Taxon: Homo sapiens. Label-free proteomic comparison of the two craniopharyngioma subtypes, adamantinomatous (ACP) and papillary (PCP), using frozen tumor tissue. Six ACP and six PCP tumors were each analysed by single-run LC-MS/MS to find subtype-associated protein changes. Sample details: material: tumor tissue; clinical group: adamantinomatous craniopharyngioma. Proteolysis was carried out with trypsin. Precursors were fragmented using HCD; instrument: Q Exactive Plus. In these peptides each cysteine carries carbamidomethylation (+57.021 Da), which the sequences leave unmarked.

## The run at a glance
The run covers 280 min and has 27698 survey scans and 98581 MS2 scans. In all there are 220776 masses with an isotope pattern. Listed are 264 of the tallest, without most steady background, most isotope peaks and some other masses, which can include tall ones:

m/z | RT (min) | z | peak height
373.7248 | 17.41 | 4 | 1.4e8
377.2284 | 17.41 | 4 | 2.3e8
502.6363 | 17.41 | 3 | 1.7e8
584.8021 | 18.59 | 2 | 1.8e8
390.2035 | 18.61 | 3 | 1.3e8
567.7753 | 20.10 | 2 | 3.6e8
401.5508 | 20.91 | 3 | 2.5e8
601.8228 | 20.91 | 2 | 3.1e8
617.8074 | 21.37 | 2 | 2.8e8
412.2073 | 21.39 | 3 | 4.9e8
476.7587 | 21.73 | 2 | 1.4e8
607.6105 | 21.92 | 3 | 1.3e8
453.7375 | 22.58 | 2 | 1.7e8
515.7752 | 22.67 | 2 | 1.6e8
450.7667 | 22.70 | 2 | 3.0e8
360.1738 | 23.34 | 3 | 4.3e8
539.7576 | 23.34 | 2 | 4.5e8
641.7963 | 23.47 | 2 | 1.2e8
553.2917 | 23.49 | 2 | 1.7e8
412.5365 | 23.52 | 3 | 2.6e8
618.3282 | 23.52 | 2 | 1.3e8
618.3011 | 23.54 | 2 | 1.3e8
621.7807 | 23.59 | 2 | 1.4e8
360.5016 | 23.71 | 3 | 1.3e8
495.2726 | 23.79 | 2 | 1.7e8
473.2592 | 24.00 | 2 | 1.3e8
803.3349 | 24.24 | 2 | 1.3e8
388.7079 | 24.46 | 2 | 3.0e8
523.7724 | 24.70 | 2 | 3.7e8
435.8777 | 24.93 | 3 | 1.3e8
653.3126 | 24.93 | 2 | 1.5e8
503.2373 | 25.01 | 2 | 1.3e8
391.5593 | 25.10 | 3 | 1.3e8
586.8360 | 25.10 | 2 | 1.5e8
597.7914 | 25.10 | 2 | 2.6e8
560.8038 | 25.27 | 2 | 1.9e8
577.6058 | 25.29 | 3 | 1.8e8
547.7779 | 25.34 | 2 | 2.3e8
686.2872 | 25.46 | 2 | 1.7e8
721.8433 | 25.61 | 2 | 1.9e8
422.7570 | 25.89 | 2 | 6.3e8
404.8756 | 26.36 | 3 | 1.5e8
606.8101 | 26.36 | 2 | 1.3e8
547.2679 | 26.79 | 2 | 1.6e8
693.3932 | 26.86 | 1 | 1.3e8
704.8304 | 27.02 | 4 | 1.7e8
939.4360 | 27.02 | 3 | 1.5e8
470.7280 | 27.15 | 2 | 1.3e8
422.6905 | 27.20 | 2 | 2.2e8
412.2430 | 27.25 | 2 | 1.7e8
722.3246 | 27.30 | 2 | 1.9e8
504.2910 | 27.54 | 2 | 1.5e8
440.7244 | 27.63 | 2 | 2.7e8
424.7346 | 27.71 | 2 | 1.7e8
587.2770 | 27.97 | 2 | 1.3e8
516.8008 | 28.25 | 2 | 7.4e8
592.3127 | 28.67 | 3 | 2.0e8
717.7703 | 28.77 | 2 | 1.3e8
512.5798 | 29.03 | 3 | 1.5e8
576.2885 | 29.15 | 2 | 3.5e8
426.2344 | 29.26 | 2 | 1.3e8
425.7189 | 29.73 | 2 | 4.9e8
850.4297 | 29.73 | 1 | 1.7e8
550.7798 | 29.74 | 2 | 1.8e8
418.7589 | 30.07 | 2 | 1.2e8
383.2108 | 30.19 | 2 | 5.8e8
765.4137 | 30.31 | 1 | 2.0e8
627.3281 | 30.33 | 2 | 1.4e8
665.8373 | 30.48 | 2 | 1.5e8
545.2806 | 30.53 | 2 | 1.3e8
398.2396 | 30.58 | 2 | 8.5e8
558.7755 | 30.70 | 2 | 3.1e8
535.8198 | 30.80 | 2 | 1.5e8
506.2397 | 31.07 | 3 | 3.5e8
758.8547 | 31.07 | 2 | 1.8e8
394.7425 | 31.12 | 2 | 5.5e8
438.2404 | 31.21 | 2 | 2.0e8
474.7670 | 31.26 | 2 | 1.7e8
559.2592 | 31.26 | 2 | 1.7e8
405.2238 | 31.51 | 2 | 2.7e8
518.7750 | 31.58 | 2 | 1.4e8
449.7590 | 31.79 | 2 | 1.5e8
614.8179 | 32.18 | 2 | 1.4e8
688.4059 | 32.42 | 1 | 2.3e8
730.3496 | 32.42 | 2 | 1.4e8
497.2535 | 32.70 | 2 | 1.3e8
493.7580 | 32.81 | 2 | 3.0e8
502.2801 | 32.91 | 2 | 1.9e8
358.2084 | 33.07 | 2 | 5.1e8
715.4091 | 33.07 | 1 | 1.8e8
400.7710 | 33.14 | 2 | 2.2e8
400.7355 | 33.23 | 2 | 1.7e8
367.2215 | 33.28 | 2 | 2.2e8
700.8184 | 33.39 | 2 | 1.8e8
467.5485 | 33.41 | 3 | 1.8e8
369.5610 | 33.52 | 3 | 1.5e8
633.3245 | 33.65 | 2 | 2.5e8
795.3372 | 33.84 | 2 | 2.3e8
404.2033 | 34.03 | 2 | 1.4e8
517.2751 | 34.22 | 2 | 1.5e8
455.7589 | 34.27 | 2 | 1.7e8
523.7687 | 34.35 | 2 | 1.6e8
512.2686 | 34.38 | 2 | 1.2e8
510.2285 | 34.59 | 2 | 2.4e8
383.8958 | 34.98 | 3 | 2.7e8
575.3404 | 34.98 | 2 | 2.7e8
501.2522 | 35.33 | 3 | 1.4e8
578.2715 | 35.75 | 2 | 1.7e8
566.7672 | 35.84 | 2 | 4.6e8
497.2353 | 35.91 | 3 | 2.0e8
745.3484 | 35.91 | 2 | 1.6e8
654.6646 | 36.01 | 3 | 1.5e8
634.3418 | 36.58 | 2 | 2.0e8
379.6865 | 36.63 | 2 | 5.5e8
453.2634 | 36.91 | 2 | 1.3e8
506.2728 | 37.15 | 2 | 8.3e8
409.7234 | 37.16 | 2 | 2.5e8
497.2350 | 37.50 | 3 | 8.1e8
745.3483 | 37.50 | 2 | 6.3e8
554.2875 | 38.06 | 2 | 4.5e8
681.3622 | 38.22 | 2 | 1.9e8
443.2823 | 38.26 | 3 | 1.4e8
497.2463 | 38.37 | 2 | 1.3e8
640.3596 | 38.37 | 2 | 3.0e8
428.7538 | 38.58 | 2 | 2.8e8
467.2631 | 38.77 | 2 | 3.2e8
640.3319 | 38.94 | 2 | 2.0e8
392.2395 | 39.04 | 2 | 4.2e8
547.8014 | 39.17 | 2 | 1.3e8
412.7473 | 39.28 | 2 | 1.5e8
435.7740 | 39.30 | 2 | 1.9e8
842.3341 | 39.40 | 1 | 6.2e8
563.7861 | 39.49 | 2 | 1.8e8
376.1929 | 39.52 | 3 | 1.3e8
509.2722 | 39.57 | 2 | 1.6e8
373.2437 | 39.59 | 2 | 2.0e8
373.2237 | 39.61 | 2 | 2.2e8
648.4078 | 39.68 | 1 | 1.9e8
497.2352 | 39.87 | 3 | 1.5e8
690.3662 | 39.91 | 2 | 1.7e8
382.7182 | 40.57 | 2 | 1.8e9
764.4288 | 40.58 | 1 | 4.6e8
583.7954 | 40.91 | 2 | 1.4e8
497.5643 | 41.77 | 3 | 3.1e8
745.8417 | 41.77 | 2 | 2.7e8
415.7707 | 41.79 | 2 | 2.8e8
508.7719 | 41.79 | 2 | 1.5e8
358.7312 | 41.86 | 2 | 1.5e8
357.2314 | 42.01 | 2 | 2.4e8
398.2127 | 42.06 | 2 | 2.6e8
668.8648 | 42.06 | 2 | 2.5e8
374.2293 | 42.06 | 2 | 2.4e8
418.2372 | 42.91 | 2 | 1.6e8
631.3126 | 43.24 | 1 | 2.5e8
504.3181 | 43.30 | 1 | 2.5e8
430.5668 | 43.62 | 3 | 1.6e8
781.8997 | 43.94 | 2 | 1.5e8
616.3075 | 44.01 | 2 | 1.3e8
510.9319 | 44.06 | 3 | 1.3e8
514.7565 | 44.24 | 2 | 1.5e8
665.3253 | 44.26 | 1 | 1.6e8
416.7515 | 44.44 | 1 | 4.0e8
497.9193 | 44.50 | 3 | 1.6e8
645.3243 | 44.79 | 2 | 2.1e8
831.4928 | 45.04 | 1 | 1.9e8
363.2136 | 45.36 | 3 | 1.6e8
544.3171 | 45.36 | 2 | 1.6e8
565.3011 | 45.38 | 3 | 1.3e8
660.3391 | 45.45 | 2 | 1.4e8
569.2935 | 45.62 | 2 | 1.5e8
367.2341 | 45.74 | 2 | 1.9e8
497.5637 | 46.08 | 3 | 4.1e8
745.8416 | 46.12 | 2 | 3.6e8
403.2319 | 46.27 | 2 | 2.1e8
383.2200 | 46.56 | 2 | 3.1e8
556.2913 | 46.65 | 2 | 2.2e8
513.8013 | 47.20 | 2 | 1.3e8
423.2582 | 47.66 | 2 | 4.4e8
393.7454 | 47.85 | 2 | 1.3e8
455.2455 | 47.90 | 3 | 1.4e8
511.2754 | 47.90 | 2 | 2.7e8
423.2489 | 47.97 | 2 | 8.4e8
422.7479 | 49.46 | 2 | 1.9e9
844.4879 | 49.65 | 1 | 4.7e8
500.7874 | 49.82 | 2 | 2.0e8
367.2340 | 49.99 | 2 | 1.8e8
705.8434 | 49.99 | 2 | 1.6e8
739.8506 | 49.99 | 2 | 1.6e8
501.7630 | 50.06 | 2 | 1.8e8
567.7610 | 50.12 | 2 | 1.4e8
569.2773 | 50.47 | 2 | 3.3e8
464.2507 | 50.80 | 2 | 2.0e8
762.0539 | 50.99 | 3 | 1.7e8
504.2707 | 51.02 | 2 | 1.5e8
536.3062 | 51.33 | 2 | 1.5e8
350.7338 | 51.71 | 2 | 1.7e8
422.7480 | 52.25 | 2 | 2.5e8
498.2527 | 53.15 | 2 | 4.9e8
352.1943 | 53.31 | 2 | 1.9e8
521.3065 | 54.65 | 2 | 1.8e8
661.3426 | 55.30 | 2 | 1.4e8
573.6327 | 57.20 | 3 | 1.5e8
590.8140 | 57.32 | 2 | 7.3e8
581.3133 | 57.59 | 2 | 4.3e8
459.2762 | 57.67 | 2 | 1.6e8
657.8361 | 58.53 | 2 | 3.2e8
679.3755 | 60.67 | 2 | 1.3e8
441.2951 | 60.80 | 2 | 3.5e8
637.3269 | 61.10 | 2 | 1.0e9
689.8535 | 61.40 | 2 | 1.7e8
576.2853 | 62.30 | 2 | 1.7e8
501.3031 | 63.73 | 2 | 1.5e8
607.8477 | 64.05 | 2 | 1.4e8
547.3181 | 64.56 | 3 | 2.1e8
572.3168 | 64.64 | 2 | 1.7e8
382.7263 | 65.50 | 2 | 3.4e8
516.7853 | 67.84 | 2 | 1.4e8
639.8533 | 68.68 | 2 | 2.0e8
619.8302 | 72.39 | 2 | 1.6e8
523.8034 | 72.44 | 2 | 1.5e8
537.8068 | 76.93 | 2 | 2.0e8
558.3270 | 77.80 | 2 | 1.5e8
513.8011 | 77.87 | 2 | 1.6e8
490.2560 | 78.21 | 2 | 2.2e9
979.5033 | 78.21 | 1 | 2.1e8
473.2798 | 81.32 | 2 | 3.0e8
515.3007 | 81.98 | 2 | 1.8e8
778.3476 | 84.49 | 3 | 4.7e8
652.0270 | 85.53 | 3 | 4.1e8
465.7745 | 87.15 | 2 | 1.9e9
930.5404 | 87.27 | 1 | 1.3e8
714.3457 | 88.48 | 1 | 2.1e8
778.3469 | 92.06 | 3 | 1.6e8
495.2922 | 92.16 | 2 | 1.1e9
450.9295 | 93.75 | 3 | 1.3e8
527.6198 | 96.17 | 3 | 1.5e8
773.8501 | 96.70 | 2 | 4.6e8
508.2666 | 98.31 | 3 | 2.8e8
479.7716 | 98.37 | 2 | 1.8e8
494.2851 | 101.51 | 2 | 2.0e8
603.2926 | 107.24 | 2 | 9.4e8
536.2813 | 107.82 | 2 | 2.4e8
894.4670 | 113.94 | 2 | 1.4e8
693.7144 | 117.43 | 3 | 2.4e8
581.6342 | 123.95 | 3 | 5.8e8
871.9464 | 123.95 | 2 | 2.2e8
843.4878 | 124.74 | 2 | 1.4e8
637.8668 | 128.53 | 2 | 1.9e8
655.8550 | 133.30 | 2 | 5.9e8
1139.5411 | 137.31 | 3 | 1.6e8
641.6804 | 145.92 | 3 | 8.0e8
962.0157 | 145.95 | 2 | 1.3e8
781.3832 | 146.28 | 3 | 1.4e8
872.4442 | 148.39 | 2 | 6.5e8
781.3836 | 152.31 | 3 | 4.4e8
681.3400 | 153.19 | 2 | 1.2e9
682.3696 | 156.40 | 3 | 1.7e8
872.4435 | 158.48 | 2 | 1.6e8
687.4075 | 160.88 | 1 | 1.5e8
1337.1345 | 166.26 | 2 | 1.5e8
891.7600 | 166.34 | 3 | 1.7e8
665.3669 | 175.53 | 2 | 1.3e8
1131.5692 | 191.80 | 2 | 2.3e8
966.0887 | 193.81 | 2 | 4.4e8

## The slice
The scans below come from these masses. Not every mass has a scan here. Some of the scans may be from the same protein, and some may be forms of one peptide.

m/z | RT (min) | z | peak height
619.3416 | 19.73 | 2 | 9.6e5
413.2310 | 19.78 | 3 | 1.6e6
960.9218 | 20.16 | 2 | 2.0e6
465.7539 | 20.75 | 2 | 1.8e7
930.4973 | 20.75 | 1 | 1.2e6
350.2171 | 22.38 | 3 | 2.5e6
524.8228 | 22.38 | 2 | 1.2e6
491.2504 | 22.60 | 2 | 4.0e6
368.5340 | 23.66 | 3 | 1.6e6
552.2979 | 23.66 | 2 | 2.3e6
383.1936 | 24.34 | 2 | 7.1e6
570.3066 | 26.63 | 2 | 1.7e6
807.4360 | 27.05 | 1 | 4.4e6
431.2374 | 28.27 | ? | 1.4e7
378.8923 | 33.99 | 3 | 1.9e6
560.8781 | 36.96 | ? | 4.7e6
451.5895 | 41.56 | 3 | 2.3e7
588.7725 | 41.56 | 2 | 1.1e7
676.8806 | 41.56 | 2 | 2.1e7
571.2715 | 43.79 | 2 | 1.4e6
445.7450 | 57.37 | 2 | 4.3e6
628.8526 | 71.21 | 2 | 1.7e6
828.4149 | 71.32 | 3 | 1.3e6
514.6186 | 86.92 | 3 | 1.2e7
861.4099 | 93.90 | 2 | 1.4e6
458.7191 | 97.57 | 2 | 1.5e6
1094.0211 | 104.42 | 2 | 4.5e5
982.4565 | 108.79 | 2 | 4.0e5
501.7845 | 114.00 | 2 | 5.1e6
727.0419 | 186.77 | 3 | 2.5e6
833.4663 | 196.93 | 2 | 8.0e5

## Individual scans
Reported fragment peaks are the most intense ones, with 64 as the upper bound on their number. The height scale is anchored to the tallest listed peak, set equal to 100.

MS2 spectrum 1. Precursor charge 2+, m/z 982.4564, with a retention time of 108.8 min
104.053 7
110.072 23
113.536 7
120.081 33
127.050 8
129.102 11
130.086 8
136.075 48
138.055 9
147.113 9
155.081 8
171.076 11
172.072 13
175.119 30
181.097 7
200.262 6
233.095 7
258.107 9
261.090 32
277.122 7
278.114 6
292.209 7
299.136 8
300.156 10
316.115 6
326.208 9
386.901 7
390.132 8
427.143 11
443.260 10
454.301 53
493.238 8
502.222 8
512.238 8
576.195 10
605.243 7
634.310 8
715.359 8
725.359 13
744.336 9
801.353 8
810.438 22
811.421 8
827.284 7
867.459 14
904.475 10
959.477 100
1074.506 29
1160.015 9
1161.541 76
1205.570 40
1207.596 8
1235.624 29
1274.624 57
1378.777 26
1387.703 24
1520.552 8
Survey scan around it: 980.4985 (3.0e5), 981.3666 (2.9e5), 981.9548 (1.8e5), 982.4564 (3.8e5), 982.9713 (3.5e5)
What it could be:
- MEEDALLSDPVETSAEAR via the M+1 peak, very strong
From: Rho GTPase-activating protein 36 (ARHGAP36, Q6ZRI8)
Ion assignments: 104.053 (imm M); 175.119 (y_1); 233.095 (a_2); 261.090 (b_2); 300.156 (internal-DAL); 316.115 (internal-EDA); 390.132 (b_3); 576.195 (b_5); 634.310 (y_6); 959.477 (y_9); 1074.506 (y_10); 1161.541 (y_11); 1274.624 (y_12); 1387.703 (y_13)

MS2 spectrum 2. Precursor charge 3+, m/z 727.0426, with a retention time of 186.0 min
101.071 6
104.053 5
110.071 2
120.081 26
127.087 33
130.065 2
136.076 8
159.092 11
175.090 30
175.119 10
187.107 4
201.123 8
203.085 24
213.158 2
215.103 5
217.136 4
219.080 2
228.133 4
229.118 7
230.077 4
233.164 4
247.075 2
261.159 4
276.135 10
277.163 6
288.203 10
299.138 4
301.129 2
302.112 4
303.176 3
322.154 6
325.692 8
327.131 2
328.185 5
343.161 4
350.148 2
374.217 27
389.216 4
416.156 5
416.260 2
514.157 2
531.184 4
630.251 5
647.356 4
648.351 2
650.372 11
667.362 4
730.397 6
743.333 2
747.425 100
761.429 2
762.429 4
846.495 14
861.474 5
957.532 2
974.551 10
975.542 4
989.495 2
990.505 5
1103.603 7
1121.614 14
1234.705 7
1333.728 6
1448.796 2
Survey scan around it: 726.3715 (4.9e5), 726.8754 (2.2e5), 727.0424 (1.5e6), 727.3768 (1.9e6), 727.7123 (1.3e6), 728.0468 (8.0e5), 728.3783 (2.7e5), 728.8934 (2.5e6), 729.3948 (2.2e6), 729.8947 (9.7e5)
What it could be:
- AMIDNWDVLFQVPPHIQR, very strong
From: Rho GTPase-activating protein 36 (ARHGAP36, Q6ZRI8)
Ion assignments: 101.071 (imm Q); 104.053 (imm M); 110.071 (imm H); 120.081 (imm F); 159.092 (imm W); 175.090 (a_2); 175.119 (y_1); 187.107 (internal-DV-CO); 201.123 (internal-ID-CO); 203.085 (b_2); 213.158 (internal-VL); 215.103 (internal-DV); 228.133 (internal-QV); 229.118 (internal-ID); 230.077 (internal-DN); 233.164 (internal-LF-CO); 261.159 (internal-LF); 276.135 (internal-FQ); 277.163 (y_4^2+); 301.129 (internal-NW); 302.112 (internal-WD); 303.176 (y_2); 325.692 (y_5^2+); 328.185 (internal-DVL); 343.161 (internal-IDN); 374.217 (y_6^2+); 389.216 (internal-LFQ); 416.156 (internal-DNW); 416.260 (y_3); 531.184 (internal-DNWD); 650.372 (y_5); 730.397 (y_6-NH3); 747.425 (y_6); 846.495 (y_7); 957.532 (y_8-NH3); 974.551 (y_8); 1121.614 (y_9); 1234.705 (y_10); 1448.796 (y_12)

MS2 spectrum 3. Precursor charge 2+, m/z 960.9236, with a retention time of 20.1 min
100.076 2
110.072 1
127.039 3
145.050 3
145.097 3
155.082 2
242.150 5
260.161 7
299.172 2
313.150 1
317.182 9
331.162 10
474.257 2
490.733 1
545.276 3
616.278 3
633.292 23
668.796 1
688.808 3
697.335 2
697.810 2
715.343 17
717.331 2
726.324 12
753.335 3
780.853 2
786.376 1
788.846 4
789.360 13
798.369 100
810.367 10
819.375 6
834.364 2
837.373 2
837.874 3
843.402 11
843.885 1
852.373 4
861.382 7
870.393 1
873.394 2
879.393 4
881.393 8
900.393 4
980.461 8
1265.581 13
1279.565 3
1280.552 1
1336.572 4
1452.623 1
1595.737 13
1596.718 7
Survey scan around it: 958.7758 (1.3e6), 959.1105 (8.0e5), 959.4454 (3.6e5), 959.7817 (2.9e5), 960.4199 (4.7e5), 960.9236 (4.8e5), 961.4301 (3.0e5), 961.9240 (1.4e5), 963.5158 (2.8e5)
What it could be:
- TIDCKPEECPSPPTCK via the M+2 peak, weak
From: Mucin-19 (MUC19, Q7Z5P9), if the peptide is right
Ion assignments: 697.335 (b_6-H2O); 715.343 (b_6); 786.376 (y_7); 900.393 (y_15-H2O^2+)

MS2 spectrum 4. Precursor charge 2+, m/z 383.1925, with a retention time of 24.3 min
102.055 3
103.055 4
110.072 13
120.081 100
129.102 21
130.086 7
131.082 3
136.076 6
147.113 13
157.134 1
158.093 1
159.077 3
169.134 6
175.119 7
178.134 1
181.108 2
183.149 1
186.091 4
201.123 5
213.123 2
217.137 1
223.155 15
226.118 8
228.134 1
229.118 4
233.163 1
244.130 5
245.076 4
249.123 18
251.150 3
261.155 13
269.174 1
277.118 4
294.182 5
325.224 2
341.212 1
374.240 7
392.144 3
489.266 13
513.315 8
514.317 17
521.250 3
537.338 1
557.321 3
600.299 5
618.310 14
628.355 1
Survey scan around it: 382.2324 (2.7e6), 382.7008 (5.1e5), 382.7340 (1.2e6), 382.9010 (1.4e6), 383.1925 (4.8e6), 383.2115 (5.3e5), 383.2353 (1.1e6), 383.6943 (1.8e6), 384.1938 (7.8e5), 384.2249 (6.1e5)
What it could be: no peptide assigned

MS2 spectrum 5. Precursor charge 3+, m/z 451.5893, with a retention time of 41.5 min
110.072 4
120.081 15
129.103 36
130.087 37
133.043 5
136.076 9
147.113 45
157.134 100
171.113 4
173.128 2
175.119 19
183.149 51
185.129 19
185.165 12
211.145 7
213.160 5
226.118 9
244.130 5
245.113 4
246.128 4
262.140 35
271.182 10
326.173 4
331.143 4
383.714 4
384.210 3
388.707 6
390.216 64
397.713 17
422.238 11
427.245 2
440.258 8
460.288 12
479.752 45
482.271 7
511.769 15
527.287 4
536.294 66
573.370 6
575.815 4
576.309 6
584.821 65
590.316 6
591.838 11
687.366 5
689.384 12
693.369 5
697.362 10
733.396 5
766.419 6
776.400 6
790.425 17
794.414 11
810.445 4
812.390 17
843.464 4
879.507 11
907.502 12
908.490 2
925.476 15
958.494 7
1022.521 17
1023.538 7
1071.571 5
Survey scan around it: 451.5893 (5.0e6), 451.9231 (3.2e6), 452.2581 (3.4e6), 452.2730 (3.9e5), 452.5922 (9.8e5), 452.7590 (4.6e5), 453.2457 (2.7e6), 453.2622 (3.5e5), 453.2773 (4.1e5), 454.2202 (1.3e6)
What it could be:
- ALPIDRPNTLDK, very strong
From: Rho GTPase-activating protein 36 (ARHGAP36, Q6ZRI8)
Ion assignments: 129.103 (y_1-H2O); 130.087 (y_1-NH3); 147.113 (y_1); 157.134 (a_2); 183.149 (internal-LP-CO); 185.129 (b_2); 211.145 (internal-LP); 244.130 (y_2-H2O); 245.113 (y_2-NH3); 262.140 (y_2); 326.173 (internal-PID); 390.216 (y_10^3+); 422.238 (y_7^2+); 479.752 (y_8^2+); 482.271 (internal-PIDR); 527.287 (y_9-H2O^2+); 536.294 (y_9^2+); 575.815 (y_10-H2O^2+); 576.309 (y_10-NH3^2+); 584.821 (y_10^2+); 590.316 (y_5); 687.366 (y_6); 693.369 (internal-PIDRPN); 843.464 (y_7); 958.494 (y_8); 1071.571 (y_9)
Probable co-eluting peptide: IGCIITAR, 2+, precursor 452.26. Ions: 171.113 (b_2); 175.119 (y_1); 331.143 (b_3); 460.288 (y_4); 573.370 (y_5); 790.425 (y_7)

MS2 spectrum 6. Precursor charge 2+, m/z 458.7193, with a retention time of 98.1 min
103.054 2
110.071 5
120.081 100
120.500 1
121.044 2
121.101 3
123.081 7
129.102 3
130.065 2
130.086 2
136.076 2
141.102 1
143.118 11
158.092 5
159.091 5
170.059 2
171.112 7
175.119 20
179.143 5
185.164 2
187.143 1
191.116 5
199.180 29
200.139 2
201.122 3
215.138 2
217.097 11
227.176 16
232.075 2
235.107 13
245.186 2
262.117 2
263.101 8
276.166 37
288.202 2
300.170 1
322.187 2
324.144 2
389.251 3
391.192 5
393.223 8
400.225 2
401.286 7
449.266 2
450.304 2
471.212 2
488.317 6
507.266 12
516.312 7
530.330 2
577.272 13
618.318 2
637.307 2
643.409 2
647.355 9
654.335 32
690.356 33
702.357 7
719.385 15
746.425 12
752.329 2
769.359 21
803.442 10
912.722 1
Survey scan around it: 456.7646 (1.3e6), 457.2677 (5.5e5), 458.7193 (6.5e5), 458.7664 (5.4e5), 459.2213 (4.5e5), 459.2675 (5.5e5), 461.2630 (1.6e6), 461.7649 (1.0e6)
What it could be:
- FDFNAFR, very strong
From: Mannosyl-oligosaccharide 1,2-alpha-mannosidase IC (MAN1C1, Q9NR34)
Ion assignments: 120.081 (imm F); 158.092 (y_1-NH3); 175.119 (y_1); 235.107 (a_2); 262.117 (internal-FN); 263.101 (b_2); 322.187 (y_2); 393.223 (y_3); 507.266 (y_4); 637.307 (y_5-NH3); 654.335 (y_5); 752.329 (y_6-NH3); 769.359 (y_6)
Probable co-eluting peptide: ILLWDTR, 2+, precursor 458.77. Ions: 227.176 (b_2); 276.166 (y_2); 391.192 (y_3); 577.272 (y_4); 690.356 (y_5); 803.442 (y_6)

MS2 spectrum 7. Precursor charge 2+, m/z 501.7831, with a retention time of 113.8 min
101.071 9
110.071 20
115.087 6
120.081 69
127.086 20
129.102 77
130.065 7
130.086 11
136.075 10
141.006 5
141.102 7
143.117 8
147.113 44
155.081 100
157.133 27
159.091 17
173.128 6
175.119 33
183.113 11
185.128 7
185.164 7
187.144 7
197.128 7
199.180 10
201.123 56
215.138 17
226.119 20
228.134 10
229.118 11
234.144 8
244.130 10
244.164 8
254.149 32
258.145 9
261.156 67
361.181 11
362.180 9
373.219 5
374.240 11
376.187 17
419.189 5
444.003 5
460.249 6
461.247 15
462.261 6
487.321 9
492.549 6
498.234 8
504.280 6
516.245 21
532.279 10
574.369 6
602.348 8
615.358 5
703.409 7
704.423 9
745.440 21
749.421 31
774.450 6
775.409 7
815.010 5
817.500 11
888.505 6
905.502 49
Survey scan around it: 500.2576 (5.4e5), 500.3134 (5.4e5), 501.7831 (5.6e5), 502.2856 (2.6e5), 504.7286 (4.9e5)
What it could be: no confident match

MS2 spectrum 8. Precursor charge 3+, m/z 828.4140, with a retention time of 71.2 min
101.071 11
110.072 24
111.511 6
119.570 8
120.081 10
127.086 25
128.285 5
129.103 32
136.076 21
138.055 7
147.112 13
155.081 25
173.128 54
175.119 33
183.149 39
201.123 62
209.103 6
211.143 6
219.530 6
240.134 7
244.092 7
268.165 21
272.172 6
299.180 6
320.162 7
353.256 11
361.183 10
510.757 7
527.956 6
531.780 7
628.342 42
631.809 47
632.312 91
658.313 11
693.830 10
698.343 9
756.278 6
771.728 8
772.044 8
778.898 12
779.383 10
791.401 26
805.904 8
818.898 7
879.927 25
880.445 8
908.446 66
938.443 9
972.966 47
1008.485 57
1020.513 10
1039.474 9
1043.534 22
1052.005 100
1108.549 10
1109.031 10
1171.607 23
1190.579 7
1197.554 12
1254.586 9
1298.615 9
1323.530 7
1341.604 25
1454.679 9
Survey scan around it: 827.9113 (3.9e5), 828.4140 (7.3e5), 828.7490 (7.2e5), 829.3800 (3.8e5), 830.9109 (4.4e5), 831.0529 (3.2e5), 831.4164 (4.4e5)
What it could be:
- LGPLSAEGTTGLAPAGQ[Deamidated]TSEESRPR, moderate
From: Tenascin-X (TNXB, P22105) (or a close relative), if the peptide is right
Ion assignments: 175.119 (y_1); 240.134 (internal-APA); 268.165 (b_3); 272.172 (y_2); 658.313 (y_12^2+); 693.830 (y_13^2+); 778.898 (y_15^2+); 879.927 (y_17^2+); 908.446 (y_18^2+); 972.966 (y_19^2+); 1008.485 (y_20^2+); 1052.005 (y_21^2+); 1108.549 (y_22^2+); 1298.615 (y_12-NH3)

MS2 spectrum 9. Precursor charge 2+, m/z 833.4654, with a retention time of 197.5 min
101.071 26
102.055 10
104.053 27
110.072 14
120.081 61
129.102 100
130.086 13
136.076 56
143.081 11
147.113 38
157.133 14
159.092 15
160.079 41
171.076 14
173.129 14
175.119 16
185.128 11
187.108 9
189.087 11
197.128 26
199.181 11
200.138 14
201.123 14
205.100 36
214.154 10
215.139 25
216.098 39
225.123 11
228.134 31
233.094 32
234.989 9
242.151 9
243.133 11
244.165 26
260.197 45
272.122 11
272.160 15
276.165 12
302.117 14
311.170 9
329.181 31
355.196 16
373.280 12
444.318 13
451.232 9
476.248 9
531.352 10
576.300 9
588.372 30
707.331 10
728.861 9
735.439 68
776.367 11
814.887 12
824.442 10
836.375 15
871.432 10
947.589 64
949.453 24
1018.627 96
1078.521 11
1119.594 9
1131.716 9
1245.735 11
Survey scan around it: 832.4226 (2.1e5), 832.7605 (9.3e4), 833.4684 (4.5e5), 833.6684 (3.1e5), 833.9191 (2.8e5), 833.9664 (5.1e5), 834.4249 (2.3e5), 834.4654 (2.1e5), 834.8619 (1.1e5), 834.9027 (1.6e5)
What it could be:
- MTSTNLALVFGSALLK, very strong
From: Rho GTPase-activating protein 36 (ARHGAP36, Q6ZRI8)
Ion assignments: 104.053 (imm M); 120.081 (imm F); 129.102 (y_1-H2O); 130.086 (y_1-NH3); 147.113 (y_1); 157.133 (internal-LA-CO); 171.076 (internal-TS-H2O); 185.128 (internal-LA); 189.087 (internal-TS); 200.138 (internal-NL-CO); 205.100 (a_2); 216.098 (internal-TN); 228.134 (internal-NL); 233.094 (b_2); 260.197 (y_2); 272.160 (internal-SAL); 302.117 (b_3-H2O); 311.170 (internal-TNL-H2O); 329.181 (internal-TNL); 373.280 (y_3); 444.318 (y_4); 531.352 (y_5); 588.372 (y_6); 735.439 (y_7); 947.589 (y_9); 1018.627 (y_10); 1131.716 (y_11)

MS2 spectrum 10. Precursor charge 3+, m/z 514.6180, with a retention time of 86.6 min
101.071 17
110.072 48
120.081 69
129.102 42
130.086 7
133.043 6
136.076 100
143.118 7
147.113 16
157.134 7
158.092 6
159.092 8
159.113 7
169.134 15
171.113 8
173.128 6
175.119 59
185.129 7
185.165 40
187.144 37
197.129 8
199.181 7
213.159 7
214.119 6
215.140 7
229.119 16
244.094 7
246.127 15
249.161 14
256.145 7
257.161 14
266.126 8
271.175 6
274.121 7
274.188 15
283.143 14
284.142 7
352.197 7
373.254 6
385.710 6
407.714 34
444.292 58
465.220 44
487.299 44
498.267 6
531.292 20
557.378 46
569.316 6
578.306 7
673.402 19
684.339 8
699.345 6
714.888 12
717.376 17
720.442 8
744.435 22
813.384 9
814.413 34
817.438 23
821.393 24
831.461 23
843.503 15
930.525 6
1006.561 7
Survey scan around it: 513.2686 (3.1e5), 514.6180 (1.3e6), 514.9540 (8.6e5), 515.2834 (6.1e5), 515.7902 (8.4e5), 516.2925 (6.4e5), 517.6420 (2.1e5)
What it could be:
- LGIDHYVASVNVVR, very strong
From: Rho GTPase-activating protein 36 (ARHGAP36, Q6ZRI8)
Ion assignments: 110.072 (imm H); 136.076 (imm Y); 143.118 (a_2); 158.092 (y_1-NH3); 171.113 (b_2); 175.119 (y_1); 257.161 (y_2-NH3); 274.188 (y_2); 373.254 (y_3); 487.299 (y_4); 673.402 (y_6); 699.345 (b_6); 714.888 (y_13^2+); 744.435 (y_7); 843.503 (y_8); 1006.561 (y_9)

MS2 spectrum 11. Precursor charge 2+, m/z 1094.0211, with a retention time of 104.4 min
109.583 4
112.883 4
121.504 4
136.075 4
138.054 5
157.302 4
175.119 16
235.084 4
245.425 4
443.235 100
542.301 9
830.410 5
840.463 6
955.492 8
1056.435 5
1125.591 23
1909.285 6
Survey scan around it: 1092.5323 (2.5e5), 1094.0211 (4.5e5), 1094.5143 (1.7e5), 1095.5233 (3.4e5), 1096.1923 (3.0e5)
What it could be:
- ITENCEDSIGIDGQLVPGNR, strong
From: Rho GTPase-activating protein 36 (ARHGAP36, Q6ZRI8)
Ion assignments: 175.119 (y_1); 443.235 (y_4); 542.301 (y_5); 840.463 (y_8); 955.492 (y_9); 1125.591 (y_11)

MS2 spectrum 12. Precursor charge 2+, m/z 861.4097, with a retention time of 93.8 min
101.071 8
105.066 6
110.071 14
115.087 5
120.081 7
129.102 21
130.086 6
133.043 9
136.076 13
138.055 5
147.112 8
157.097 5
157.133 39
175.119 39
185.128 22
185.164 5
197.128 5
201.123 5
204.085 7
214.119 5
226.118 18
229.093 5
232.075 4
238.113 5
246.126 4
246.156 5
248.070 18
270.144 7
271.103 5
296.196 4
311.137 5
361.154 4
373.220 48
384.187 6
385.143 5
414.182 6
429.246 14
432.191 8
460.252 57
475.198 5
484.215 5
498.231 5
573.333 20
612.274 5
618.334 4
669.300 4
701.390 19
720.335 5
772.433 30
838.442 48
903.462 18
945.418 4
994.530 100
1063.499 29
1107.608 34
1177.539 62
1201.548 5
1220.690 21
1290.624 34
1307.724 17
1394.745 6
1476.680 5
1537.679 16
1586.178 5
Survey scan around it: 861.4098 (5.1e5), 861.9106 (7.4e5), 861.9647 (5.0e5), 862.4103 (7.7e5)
What it could be:
- AISCLNCMAQLSPTR, very strong
From: Wolframin (WFS1, O76024)
Ion assignments: 101.071 (imm Q); 133.043 (imm C(cam)); 157.133 (a_2); 175.119 (y_1); 185.128 (b_2); 201.123 (internal-IS); 248.070 (internal-SC); 361.154 (internal-ISC); 373.220 (y_3); 414.182 (b_4-H2O); 432.191 (b_4); 460.252 (y_4); 475.198 (internal-SCLN); 573.333 (y_5); 701.390 (y_6); 772.433 (y_7); 903.462 (y_8); 1063.499 (y_9); 1177.539 (y_10); 1290.624 (y_11); 1537.679 (y_13)

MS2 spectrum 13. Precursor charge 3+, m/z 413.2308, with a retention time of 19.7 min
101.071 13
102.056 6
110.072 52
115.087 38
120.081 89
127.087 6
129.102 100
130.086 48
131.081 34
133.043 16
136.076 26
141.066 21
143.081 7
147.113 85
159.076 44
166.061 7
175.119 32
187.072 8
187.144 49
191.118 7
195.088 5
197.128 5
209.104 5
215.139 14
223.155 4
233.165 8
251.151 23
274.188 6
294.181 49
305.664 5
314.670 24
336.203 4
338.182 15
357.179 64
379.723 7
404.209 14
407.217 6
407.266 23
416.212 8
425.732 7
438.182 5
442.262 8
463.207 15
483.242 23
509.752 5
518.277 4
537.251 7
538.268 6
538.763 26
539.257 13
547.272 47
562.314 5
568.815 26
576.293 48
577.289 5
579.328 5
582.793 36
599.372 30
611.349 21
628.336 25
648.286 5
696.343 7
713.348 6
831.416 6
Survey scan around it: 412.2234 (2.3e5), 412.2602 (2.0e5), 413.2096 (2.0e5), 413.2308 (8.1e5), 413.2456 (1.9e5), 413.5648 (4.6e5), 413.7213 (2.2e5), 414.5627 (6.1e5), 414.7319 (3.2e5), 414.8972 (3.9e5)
What it could be:
- KESACVRLFK, moderate
From: Cell division control protein 6 homolog (CDC6, Q99741), if the peptide is right
Ion assignments: 102.056 (imm E); 120.081 (imm F); 129.102 (y_1-H2O); 130.086 (y_1-NH3); 133.043 (imm C(cam)); 147.113 (y_1); 294.181 (y_2); 407.266 (y_3); 416.212 (b_4); 831.416 (b_7)

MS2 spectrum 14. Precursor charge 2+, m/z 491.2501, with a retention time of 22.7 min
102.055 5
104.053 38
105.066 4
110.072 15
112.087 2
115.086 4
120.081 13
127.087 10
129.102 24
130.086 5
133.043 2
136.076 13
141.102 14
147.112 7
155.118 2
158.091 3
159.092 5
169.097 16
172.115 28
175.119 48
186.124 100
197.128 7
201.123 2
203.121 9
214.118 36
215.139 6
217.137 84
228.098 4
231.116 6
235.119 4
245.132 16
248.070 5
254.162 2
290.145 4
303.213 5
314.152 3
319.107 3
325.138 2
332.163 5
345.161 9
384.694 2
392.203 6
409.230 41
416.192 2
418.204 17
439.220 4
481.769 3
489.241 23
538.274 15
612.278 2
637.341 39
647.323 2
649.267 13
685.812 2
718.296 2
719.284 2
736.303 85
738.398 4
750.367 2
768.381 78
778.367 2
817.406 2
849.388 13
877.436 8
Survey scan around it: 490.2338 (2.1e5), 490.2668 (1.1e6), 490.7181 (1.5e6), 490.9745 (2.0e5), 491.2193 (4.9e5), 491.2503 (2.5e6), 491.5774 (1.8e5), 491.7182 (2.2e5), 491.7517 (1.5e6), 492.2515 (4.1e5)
What it could be:
- NVMVEPHR, very strong
From: rRNA 2'-O-methyltransferase fibrillarin (FBL, P22087)
Ion assignments: 102.055 (imm E); 104.053 (imm M); 110.072 (imm H); 112.087 (imm R-NH3); 158.091 (y_1-NH3); 175.119 (y_1); 186.124 (a_2); 203.121 (internal-VM-CO); 214.118 (b_2); 231.116 (internal-VM); 235.119 (internal-PH); 345.161 (b_3); 384.694 (y_6^2+); 392.203 (y_3-NH3); 409.230 (y_3); 538.274 (y_4); 637.341 (y_5); 750.367 (y_6-H2O); 768.381 (y_6)

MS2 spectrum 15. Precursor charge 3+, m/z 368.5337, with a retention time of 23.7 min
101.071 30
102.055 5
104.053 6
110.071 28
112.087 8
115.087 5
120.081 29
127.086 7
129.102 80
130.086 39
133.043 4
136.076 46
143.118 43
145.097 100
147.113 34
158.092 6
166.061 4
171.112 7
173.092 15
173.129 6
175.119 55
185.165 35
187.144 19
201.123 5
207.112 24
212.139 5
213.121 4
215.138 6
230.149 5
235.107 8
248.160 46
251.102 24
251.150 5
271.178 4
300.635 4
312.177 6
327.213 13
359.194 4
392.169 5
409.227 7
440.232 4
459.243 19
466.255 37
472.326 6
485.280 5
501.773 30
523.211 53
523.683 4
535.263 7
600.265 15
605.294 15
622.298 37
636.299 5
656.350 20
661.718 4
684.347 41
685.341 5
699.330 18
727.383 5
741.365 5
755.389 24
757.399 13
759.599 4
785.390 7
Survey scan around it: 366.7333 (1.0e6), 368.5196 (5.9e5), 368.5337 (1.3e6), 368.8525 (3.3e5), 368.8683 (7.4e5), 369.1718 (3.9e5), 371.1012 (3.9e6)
What it could be:
- TAGLRPMETK, very strong
From: Glycylpeptide N-tetradecanoyltransferase 1 (NMT1, P30419)
Ion assignments: 102.055 (imm E); 104.053 (imm M); 112.087 (imm R-NH3); 129.102 (y_1-H2O); 130.086 (y_1-NH3); 145.097 (a_2); 147.113 (y_1); 173.092 (b_2); 230.149 (y_2-H2O); 248.160 (y_2); 327.213 (internal-GLR); 359.194 (y_3-H2O); 466.255 (y_8^2+); 501.773 (y_9^2+); 605.294 (y_5)

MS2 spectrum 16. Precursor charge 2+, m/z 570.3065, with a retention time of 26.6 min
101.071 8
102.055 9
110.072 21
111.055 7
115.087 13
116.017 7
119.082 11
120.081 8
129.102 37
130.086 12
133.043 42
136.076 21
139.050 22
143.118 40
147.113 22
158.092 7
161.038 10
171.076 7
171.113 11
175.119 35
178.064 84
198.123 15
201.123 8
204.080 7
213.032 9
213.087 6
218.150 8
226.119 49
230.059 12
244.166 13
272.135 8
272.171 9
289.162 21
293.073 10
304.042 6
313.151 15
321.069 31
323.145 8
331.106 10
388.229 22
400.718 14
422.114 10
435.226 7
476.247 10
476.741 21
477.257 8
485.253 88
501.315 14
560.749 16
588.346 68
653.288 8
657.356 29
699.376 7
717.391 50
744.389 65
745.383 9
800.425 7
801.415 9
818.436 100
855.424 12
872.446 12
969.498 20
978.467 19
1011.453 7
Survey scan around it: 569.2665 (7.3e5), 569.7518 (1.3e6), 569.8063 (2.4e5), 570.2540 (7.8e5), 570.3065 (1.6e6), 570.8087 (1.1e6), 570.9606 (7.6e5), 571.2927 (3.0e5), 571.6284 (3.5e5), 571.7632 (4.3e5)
What it could be:
- AVPQSPENVAK, very strong
From: Intermembrane lipid transfer protein VPS13C (VPS13C, Q709C8)
Ion assignments: 101.071 (imm Q); 102.055 (imm E); 129.102 (y_1-H2O); 130.086 (y_1-NH3); 143.118 (a_2); 147.113 (y_1); 171.113 (b_2); 201.123 (y_2-NH3); 218.150 (y_2); 313.151 (internal-PQS); 476.247 (y_9-H2O^2+); 476.741 (y_9-NH3^2+); 485.253 (y_9^2+); 653.288 (internal-PQSPEN); 657.356 (y_6); 744.389 (y_7); 855.424 (y_8-NH3); 872.446 (y_8); 969.498 (y_9)
Probable co-eluting peptide: CCTESLVNR, 2+, precursor 569.75. Ions: 175.119 (y_1); 289.162 (y_2); 321.069 (b_2); 388.229 (y_3); 422.114 (b_3); 501.315 (y_4); 588.346 (y_5); 717.391 (y_6); 818.436 (y_7); 978.467 (y_8)

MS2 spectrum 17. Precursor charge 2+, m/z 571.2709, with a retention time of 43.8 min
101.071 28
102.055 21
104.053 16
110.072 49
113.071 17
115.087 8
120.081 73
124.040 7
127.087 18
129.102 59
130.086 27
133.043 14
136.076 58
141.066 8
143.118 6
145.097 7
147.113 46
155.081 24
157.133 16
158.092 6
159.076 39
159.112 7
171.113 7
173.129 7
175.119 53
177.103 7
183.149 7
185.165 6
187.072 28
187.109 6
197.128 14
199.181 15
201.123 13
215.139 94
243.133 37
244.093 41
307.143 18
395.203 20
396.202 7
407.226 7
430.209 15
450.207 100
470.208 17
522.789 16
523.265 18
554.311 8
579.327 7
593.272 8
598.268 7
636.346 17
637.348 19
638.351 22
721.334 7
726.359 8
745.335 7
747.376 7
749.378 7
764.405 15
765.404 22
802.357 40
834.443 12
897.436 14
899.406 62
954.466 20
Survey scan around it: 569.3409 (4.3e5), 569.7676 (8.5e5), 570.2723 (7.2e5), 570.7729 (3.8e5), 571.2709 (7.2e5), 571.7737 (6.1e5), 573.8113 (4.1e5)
What it could be:
- LEPGFQYCK, very strong
From: Tetratricopeptide repeat protein 21B (TTC21B, Q7Z4L5)
Ion assignments: 101.071 (imm Q); 102.055 (imm E); 120.081 (imm F); 127.087 (internal-PG-CO); 129.102 (y_1-H2O); 130.086 (y_1-NH3); 133.043 (imm C(cam)); 136.076 (imm Y); 147.113 (y_1); 155.081 (internal-PG); 215.139 (a_2); 243.133 (b_2); 307.143 (y_2); 430.209 (internal-PGFQ); 450.207 (y_7^2+); 470.208 (y_3); 593.272 (internal-PGFQY); 598.268 (y_4); 745.335 (y_5); 802.357 (y_6); 899.406 (y_7)
Probable co-eluting peptide: DAGMQLQGYR, 2+, precursor 569.77. Ions: 175.119 (y_1); 187.072 (b_2); 244.093 (b_3); 395.203 (y_3); 523.265 (y_4); 636.346 (y_5); 764.405 (y_6)

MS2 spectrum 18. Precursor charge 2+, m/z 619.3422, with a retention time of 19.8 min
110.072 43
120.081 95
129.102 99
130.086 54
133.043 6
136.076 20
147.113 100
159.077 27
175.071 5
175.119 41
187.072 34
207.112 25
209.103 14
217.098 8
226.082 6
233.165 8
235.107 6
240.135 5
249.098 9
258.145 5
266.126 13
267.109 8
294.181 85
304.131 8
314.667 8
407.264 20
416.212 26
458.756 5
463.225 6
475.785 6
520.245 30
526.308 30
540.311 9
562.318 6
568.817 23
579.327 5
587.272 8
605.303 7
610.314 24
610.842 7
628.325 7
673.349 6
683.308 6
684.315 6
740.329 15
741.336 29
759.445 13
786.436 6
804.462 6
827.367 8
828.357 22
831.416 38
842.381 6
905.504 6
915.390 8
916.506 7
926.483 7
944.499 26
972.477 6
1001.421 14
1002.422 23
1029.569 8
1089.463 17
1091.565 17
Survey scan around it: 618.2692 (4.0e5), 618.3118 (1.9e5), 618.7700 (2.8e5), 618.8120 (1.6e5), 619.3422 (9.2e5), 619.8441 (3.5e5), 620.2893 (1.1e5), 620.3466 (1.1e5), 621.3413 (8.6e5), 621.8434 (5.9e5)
What it could be:
- KESACVRLFK, strong
From: Cell division control protein 6 homolog (CDC6, Q99741)
Ion assignments: 120.081 (imm F); 129.102 (y_1-H2O); 130.086 (y_1-NH3); 133.043 (imm C(cam)); 147.113 (y_1); 240.135 (b_2-H2O); 258.145 (b_2); 294.181 (y_2); 407.264 (y_3); 416.212 (b_4); 831.416 (b_7); 916.506 (a_8); 926.483 (b_8-H2O); 944.499 (b_8); 1091.565 (b_9)

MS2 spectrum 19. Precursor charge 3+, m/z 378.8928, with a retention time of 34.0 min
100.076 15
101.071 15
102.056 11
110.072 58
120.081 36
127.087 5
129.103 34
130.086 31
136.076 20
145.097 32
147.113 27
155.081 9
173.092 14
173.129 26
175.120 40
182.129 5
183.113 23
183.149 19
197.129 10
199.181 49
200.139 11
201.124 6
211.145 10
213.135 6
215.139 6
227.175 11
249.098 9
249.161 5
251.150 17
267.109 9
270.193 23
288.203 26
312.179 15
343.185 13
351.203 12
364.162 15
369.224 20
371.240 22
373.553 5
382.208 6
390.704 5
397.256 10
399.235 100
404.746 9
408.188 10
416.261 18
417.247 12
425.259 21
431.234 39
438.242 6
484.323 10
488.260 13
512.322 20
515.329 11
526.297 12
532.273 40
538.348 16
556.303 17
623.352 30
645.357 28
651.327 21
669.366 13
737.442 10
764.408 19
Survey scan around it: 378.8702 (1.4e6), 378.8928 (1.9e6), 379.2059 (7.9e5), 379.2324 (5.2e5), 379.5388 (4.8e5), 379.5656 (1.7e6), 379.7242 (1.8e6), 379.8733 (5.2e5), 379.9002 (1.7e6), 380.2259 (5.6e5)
What it could be:
- RLELPEHLK, very strong
From: Riboflavin kinase (RFK, Q969G6)
Ion assignments: 102.056 (imm E); 110.072 (imm H); 127.087 (b_2-NH3^2+); 129.103 (y_1-H2O); 130.086 (y_1-NH3); 147.113 (y_1); 270.193 (b_2); 312.179 (y_5^2+); 364.162 (internal-PEH); 371.240 (a_3); 382.208 (b_3-NH3); 397.256 (y_3); 399.235 (b_3); 438.242 (b_7^2+); 484.323 (a_4); 512.322 (b_4); 526.297 (y_4); 623.352 (y_5)

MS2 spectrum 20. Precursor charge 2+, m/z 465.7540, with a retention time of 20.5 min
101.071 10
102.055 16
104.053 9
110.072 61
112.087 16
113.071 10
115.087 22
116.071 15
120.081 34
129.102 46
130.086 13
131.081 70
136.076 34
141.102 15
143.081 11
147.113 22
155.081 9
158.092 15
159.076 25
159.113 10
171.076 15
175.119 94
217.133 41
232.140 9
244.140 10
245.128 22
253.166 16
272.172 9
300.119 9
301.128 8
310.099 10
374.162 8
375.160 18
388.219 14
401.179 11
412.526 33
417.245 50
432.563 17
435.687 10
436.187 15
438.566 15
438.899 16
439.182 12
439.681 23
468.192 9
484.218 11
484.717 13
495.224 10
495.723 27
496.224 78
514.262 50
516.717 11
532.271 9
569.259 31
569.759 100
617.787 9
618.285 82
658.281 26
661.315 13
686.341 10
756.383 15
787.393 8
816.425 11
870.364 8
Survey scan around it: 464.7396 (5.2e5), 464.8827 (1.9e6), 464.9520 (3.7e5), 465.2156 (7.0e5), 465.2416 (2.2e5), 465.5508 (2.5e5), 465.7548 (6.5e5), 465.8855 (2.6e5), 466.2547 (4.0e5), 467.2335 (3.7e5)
What it could be:
- LREDLER, strong
From: Small ribosomal subunit protein uS13 (RPS18, P62269) (or a close relative)
Ion assignments: 102.055 (imm E); 112.087 (imm R-NH3); 158.092 (y_1-NH3); 175.119 (y_1); 253.166 (b_2-NH3); 417.245 (y_3); 514.262 (b_4); 532.271 (y_4); 661.315 (y_5); 756.383 (b_6)

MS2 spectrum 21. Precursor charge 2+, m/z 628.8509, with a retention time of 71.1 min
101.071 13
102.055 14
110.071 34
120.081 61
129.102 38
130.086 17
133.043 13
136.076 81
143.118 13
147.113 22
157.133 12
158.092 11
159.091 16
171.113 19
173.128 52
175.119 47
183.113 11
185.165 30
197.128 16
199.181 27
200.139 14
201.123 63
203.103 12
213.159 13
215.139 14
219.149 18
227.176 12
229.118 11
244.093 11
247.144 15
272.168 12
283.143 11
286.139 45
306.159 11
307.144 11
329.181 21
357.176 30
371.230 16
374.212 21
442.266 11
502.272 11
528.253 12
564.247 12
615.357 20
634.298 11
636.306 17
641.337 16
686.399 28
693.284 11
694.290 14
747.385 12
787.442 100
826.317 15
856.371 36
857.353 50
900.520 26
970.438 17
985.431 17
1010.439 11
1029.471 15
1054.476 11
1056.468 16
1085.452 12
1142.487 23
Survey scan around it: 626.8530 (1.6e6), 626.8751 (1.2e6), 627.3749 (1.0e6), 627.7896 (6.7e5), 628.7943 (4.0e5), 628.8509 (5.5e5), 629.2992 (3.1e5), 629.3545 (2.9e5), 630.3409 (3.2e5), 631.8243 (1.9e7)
What it could be:
- LGDAITALQQAR, very strong
From: Tetratricopeptide repeat protein 21B (TTC21B, Q7Z4L5)
Ion assignments: 101.071 (imm Q); 143.118 (a_2); 158.092 (y_1-NH3); 171.113 (b_2); 175.119 (y_1); 244.093 (internal-GDA); 286.139 (b_3); 329.181 (a_4); 357.176 (b_4); 374.212 (y_3); 502.272 (y_4); 615.357 (y_5); 686.399 (y_6); 787.442 (y_7); 900.520 (y_8)

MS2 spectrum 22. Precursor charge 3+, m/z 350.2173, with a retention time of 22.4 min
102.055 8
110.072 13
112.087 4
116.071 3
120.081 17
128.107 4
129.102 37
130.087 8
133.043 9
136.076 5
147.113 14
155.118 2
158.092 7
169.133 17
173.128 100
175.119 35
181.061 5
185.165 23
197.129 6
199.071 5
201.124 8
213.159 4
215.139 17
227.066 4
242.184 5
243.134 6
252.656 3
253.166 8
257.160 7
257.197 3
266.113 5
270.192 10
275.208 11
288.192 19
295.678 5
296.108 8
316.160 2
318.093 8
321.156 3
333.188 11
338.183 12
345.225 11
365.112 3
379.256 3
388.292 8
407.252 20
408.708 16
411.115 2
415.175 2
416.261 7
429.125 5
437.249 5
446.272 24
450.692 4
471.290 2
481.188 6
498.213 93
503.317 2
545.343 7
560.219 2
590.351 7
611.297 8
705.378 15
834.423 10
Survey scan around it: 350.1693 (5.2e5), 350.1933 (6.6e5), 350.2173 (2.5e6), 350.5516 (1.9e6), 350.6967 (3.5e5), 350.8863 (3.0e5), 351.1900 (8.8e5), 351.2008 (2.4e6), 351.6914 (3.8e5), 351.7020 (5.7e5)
What it could be:
- LRHPVLGTR, very strong
From: Mannosyl-oligosaccharide 1,2-alpha-mannosidase IC (MAN1C1, Q9NR34)
Ion assignments: 110.072 (imm H); 112.087 (imm R-NH3); 158.092 (y_1-NH3); 175.119 (y_1); 252.656 (b_4^2+); 253.166 (b_2-NH3); 270.192 (b_2); 316.160 (y_3-NH3); 333.188 (y_3); 379.256 (a_3); 407.252 (b_3); 446.272 (y_4); 545.343 (y_5)

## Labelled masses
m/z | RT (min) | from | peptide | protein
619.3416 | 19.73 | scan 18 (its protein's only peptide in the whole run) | KESACVRLFK | CDC6 (rests on one peptide)
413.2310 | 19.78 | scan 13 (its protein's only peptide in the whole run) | KESACVRLFK (uncertain) | CDC6, if the peptide is right (rests on one peptide)
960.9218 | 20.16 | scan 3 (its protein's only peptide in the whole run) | TIDCKPEECPSPPTCK via the M+2 peak (uncertain) | MUC19, if the peptide is right (rests on one peptide)
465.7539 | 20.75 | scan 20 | LREDLER | RPS18 (or a close relative)
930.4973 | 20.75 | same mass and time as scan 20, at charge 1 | LREDLER | RPS18 (or a close relative)
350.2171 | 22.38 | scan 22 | LRHPVLGTR | MAN1C1
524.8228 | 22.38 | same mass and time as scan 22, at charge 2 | LRHPVLGTR | MAN1C1
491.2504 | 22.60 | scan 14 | NVMVEPHR | FBL
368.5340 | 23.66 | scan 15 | TAGLRPMETK | NMT1
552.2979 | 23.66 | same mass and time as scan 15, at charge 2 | TAGLRPMETK | NMT1
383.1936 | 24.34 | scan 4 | unknown | -
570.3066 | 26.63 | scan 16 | AVPQSPENVAK | VPS13C
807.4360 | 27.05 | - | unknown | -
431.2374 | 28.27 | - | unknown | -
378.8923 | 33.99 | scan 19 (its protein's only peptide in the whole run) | RLELPEHLK | RFK (rests on one peptide)
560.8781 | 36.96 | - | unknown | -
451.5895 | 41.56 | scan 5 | ALPIDRPNTLDK | ARHGAP36
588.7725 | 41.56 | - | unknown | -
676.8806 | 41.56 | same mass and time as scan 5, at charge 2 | ALPIDRPNTLDK | ARHGAP36
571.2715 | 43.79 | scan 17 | LEPGFQYCK | TTC21B
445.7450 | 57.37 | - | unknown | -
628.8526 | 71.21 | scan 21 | LGDAITALQQAR | TTC21B
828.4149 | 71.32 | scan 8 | LGPLSAEGTTGLAPAGQ[Deamidated]TSEESRPR (uncertain) | TNXB (or a close relative), if the peptide is right
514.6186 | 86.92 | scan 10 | LGIDHYVASVNVVR | ARHGAP36
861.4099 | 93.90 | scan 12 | AISCLNCMAQLSPTR | WFS1
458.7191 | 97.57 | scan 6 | FDFNAFR | MAN1C1
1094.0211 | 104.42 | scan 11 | ITENCEDSIGIDGQLVPGNR | ARHGAP36
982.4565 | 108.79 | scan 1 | MEEDALLSDPVETSAEAR via the M+1 peak | ARHGAP36
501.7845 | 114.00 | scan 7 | unknown | -
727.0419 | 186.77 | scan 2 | AMIDNWDVLFQVPPHIQR | ARHGAP36
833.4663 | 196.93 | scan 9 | MTSTNLALVFGSALLK | ARHGAP36

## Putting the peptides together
- Scans 1, 2, 5, 9, 10 and 11: 6 peptides of Rho GTPase-activating protein 36 (ARHGAP36, Q6ZRI8). These scans cover residues 85-96, 354-389, 403-434 and 466-483 of its 547 residues.
- Scans 6 and 22: 2 peptides of Mannosyl-oligosaccharide 1,2-alpha-mannosidase IC (MAN1C1, Q9NR34). These scans cover residues 143-149 and 152-160 of its 630 residues.
- Scans 17 and 21: 2 peptides of Tetratricopeptide repeat protein 21B (TTC21B, Q7Z4L5). These scans cover residues 847-858 and 1021-1029 of its 1316 residues.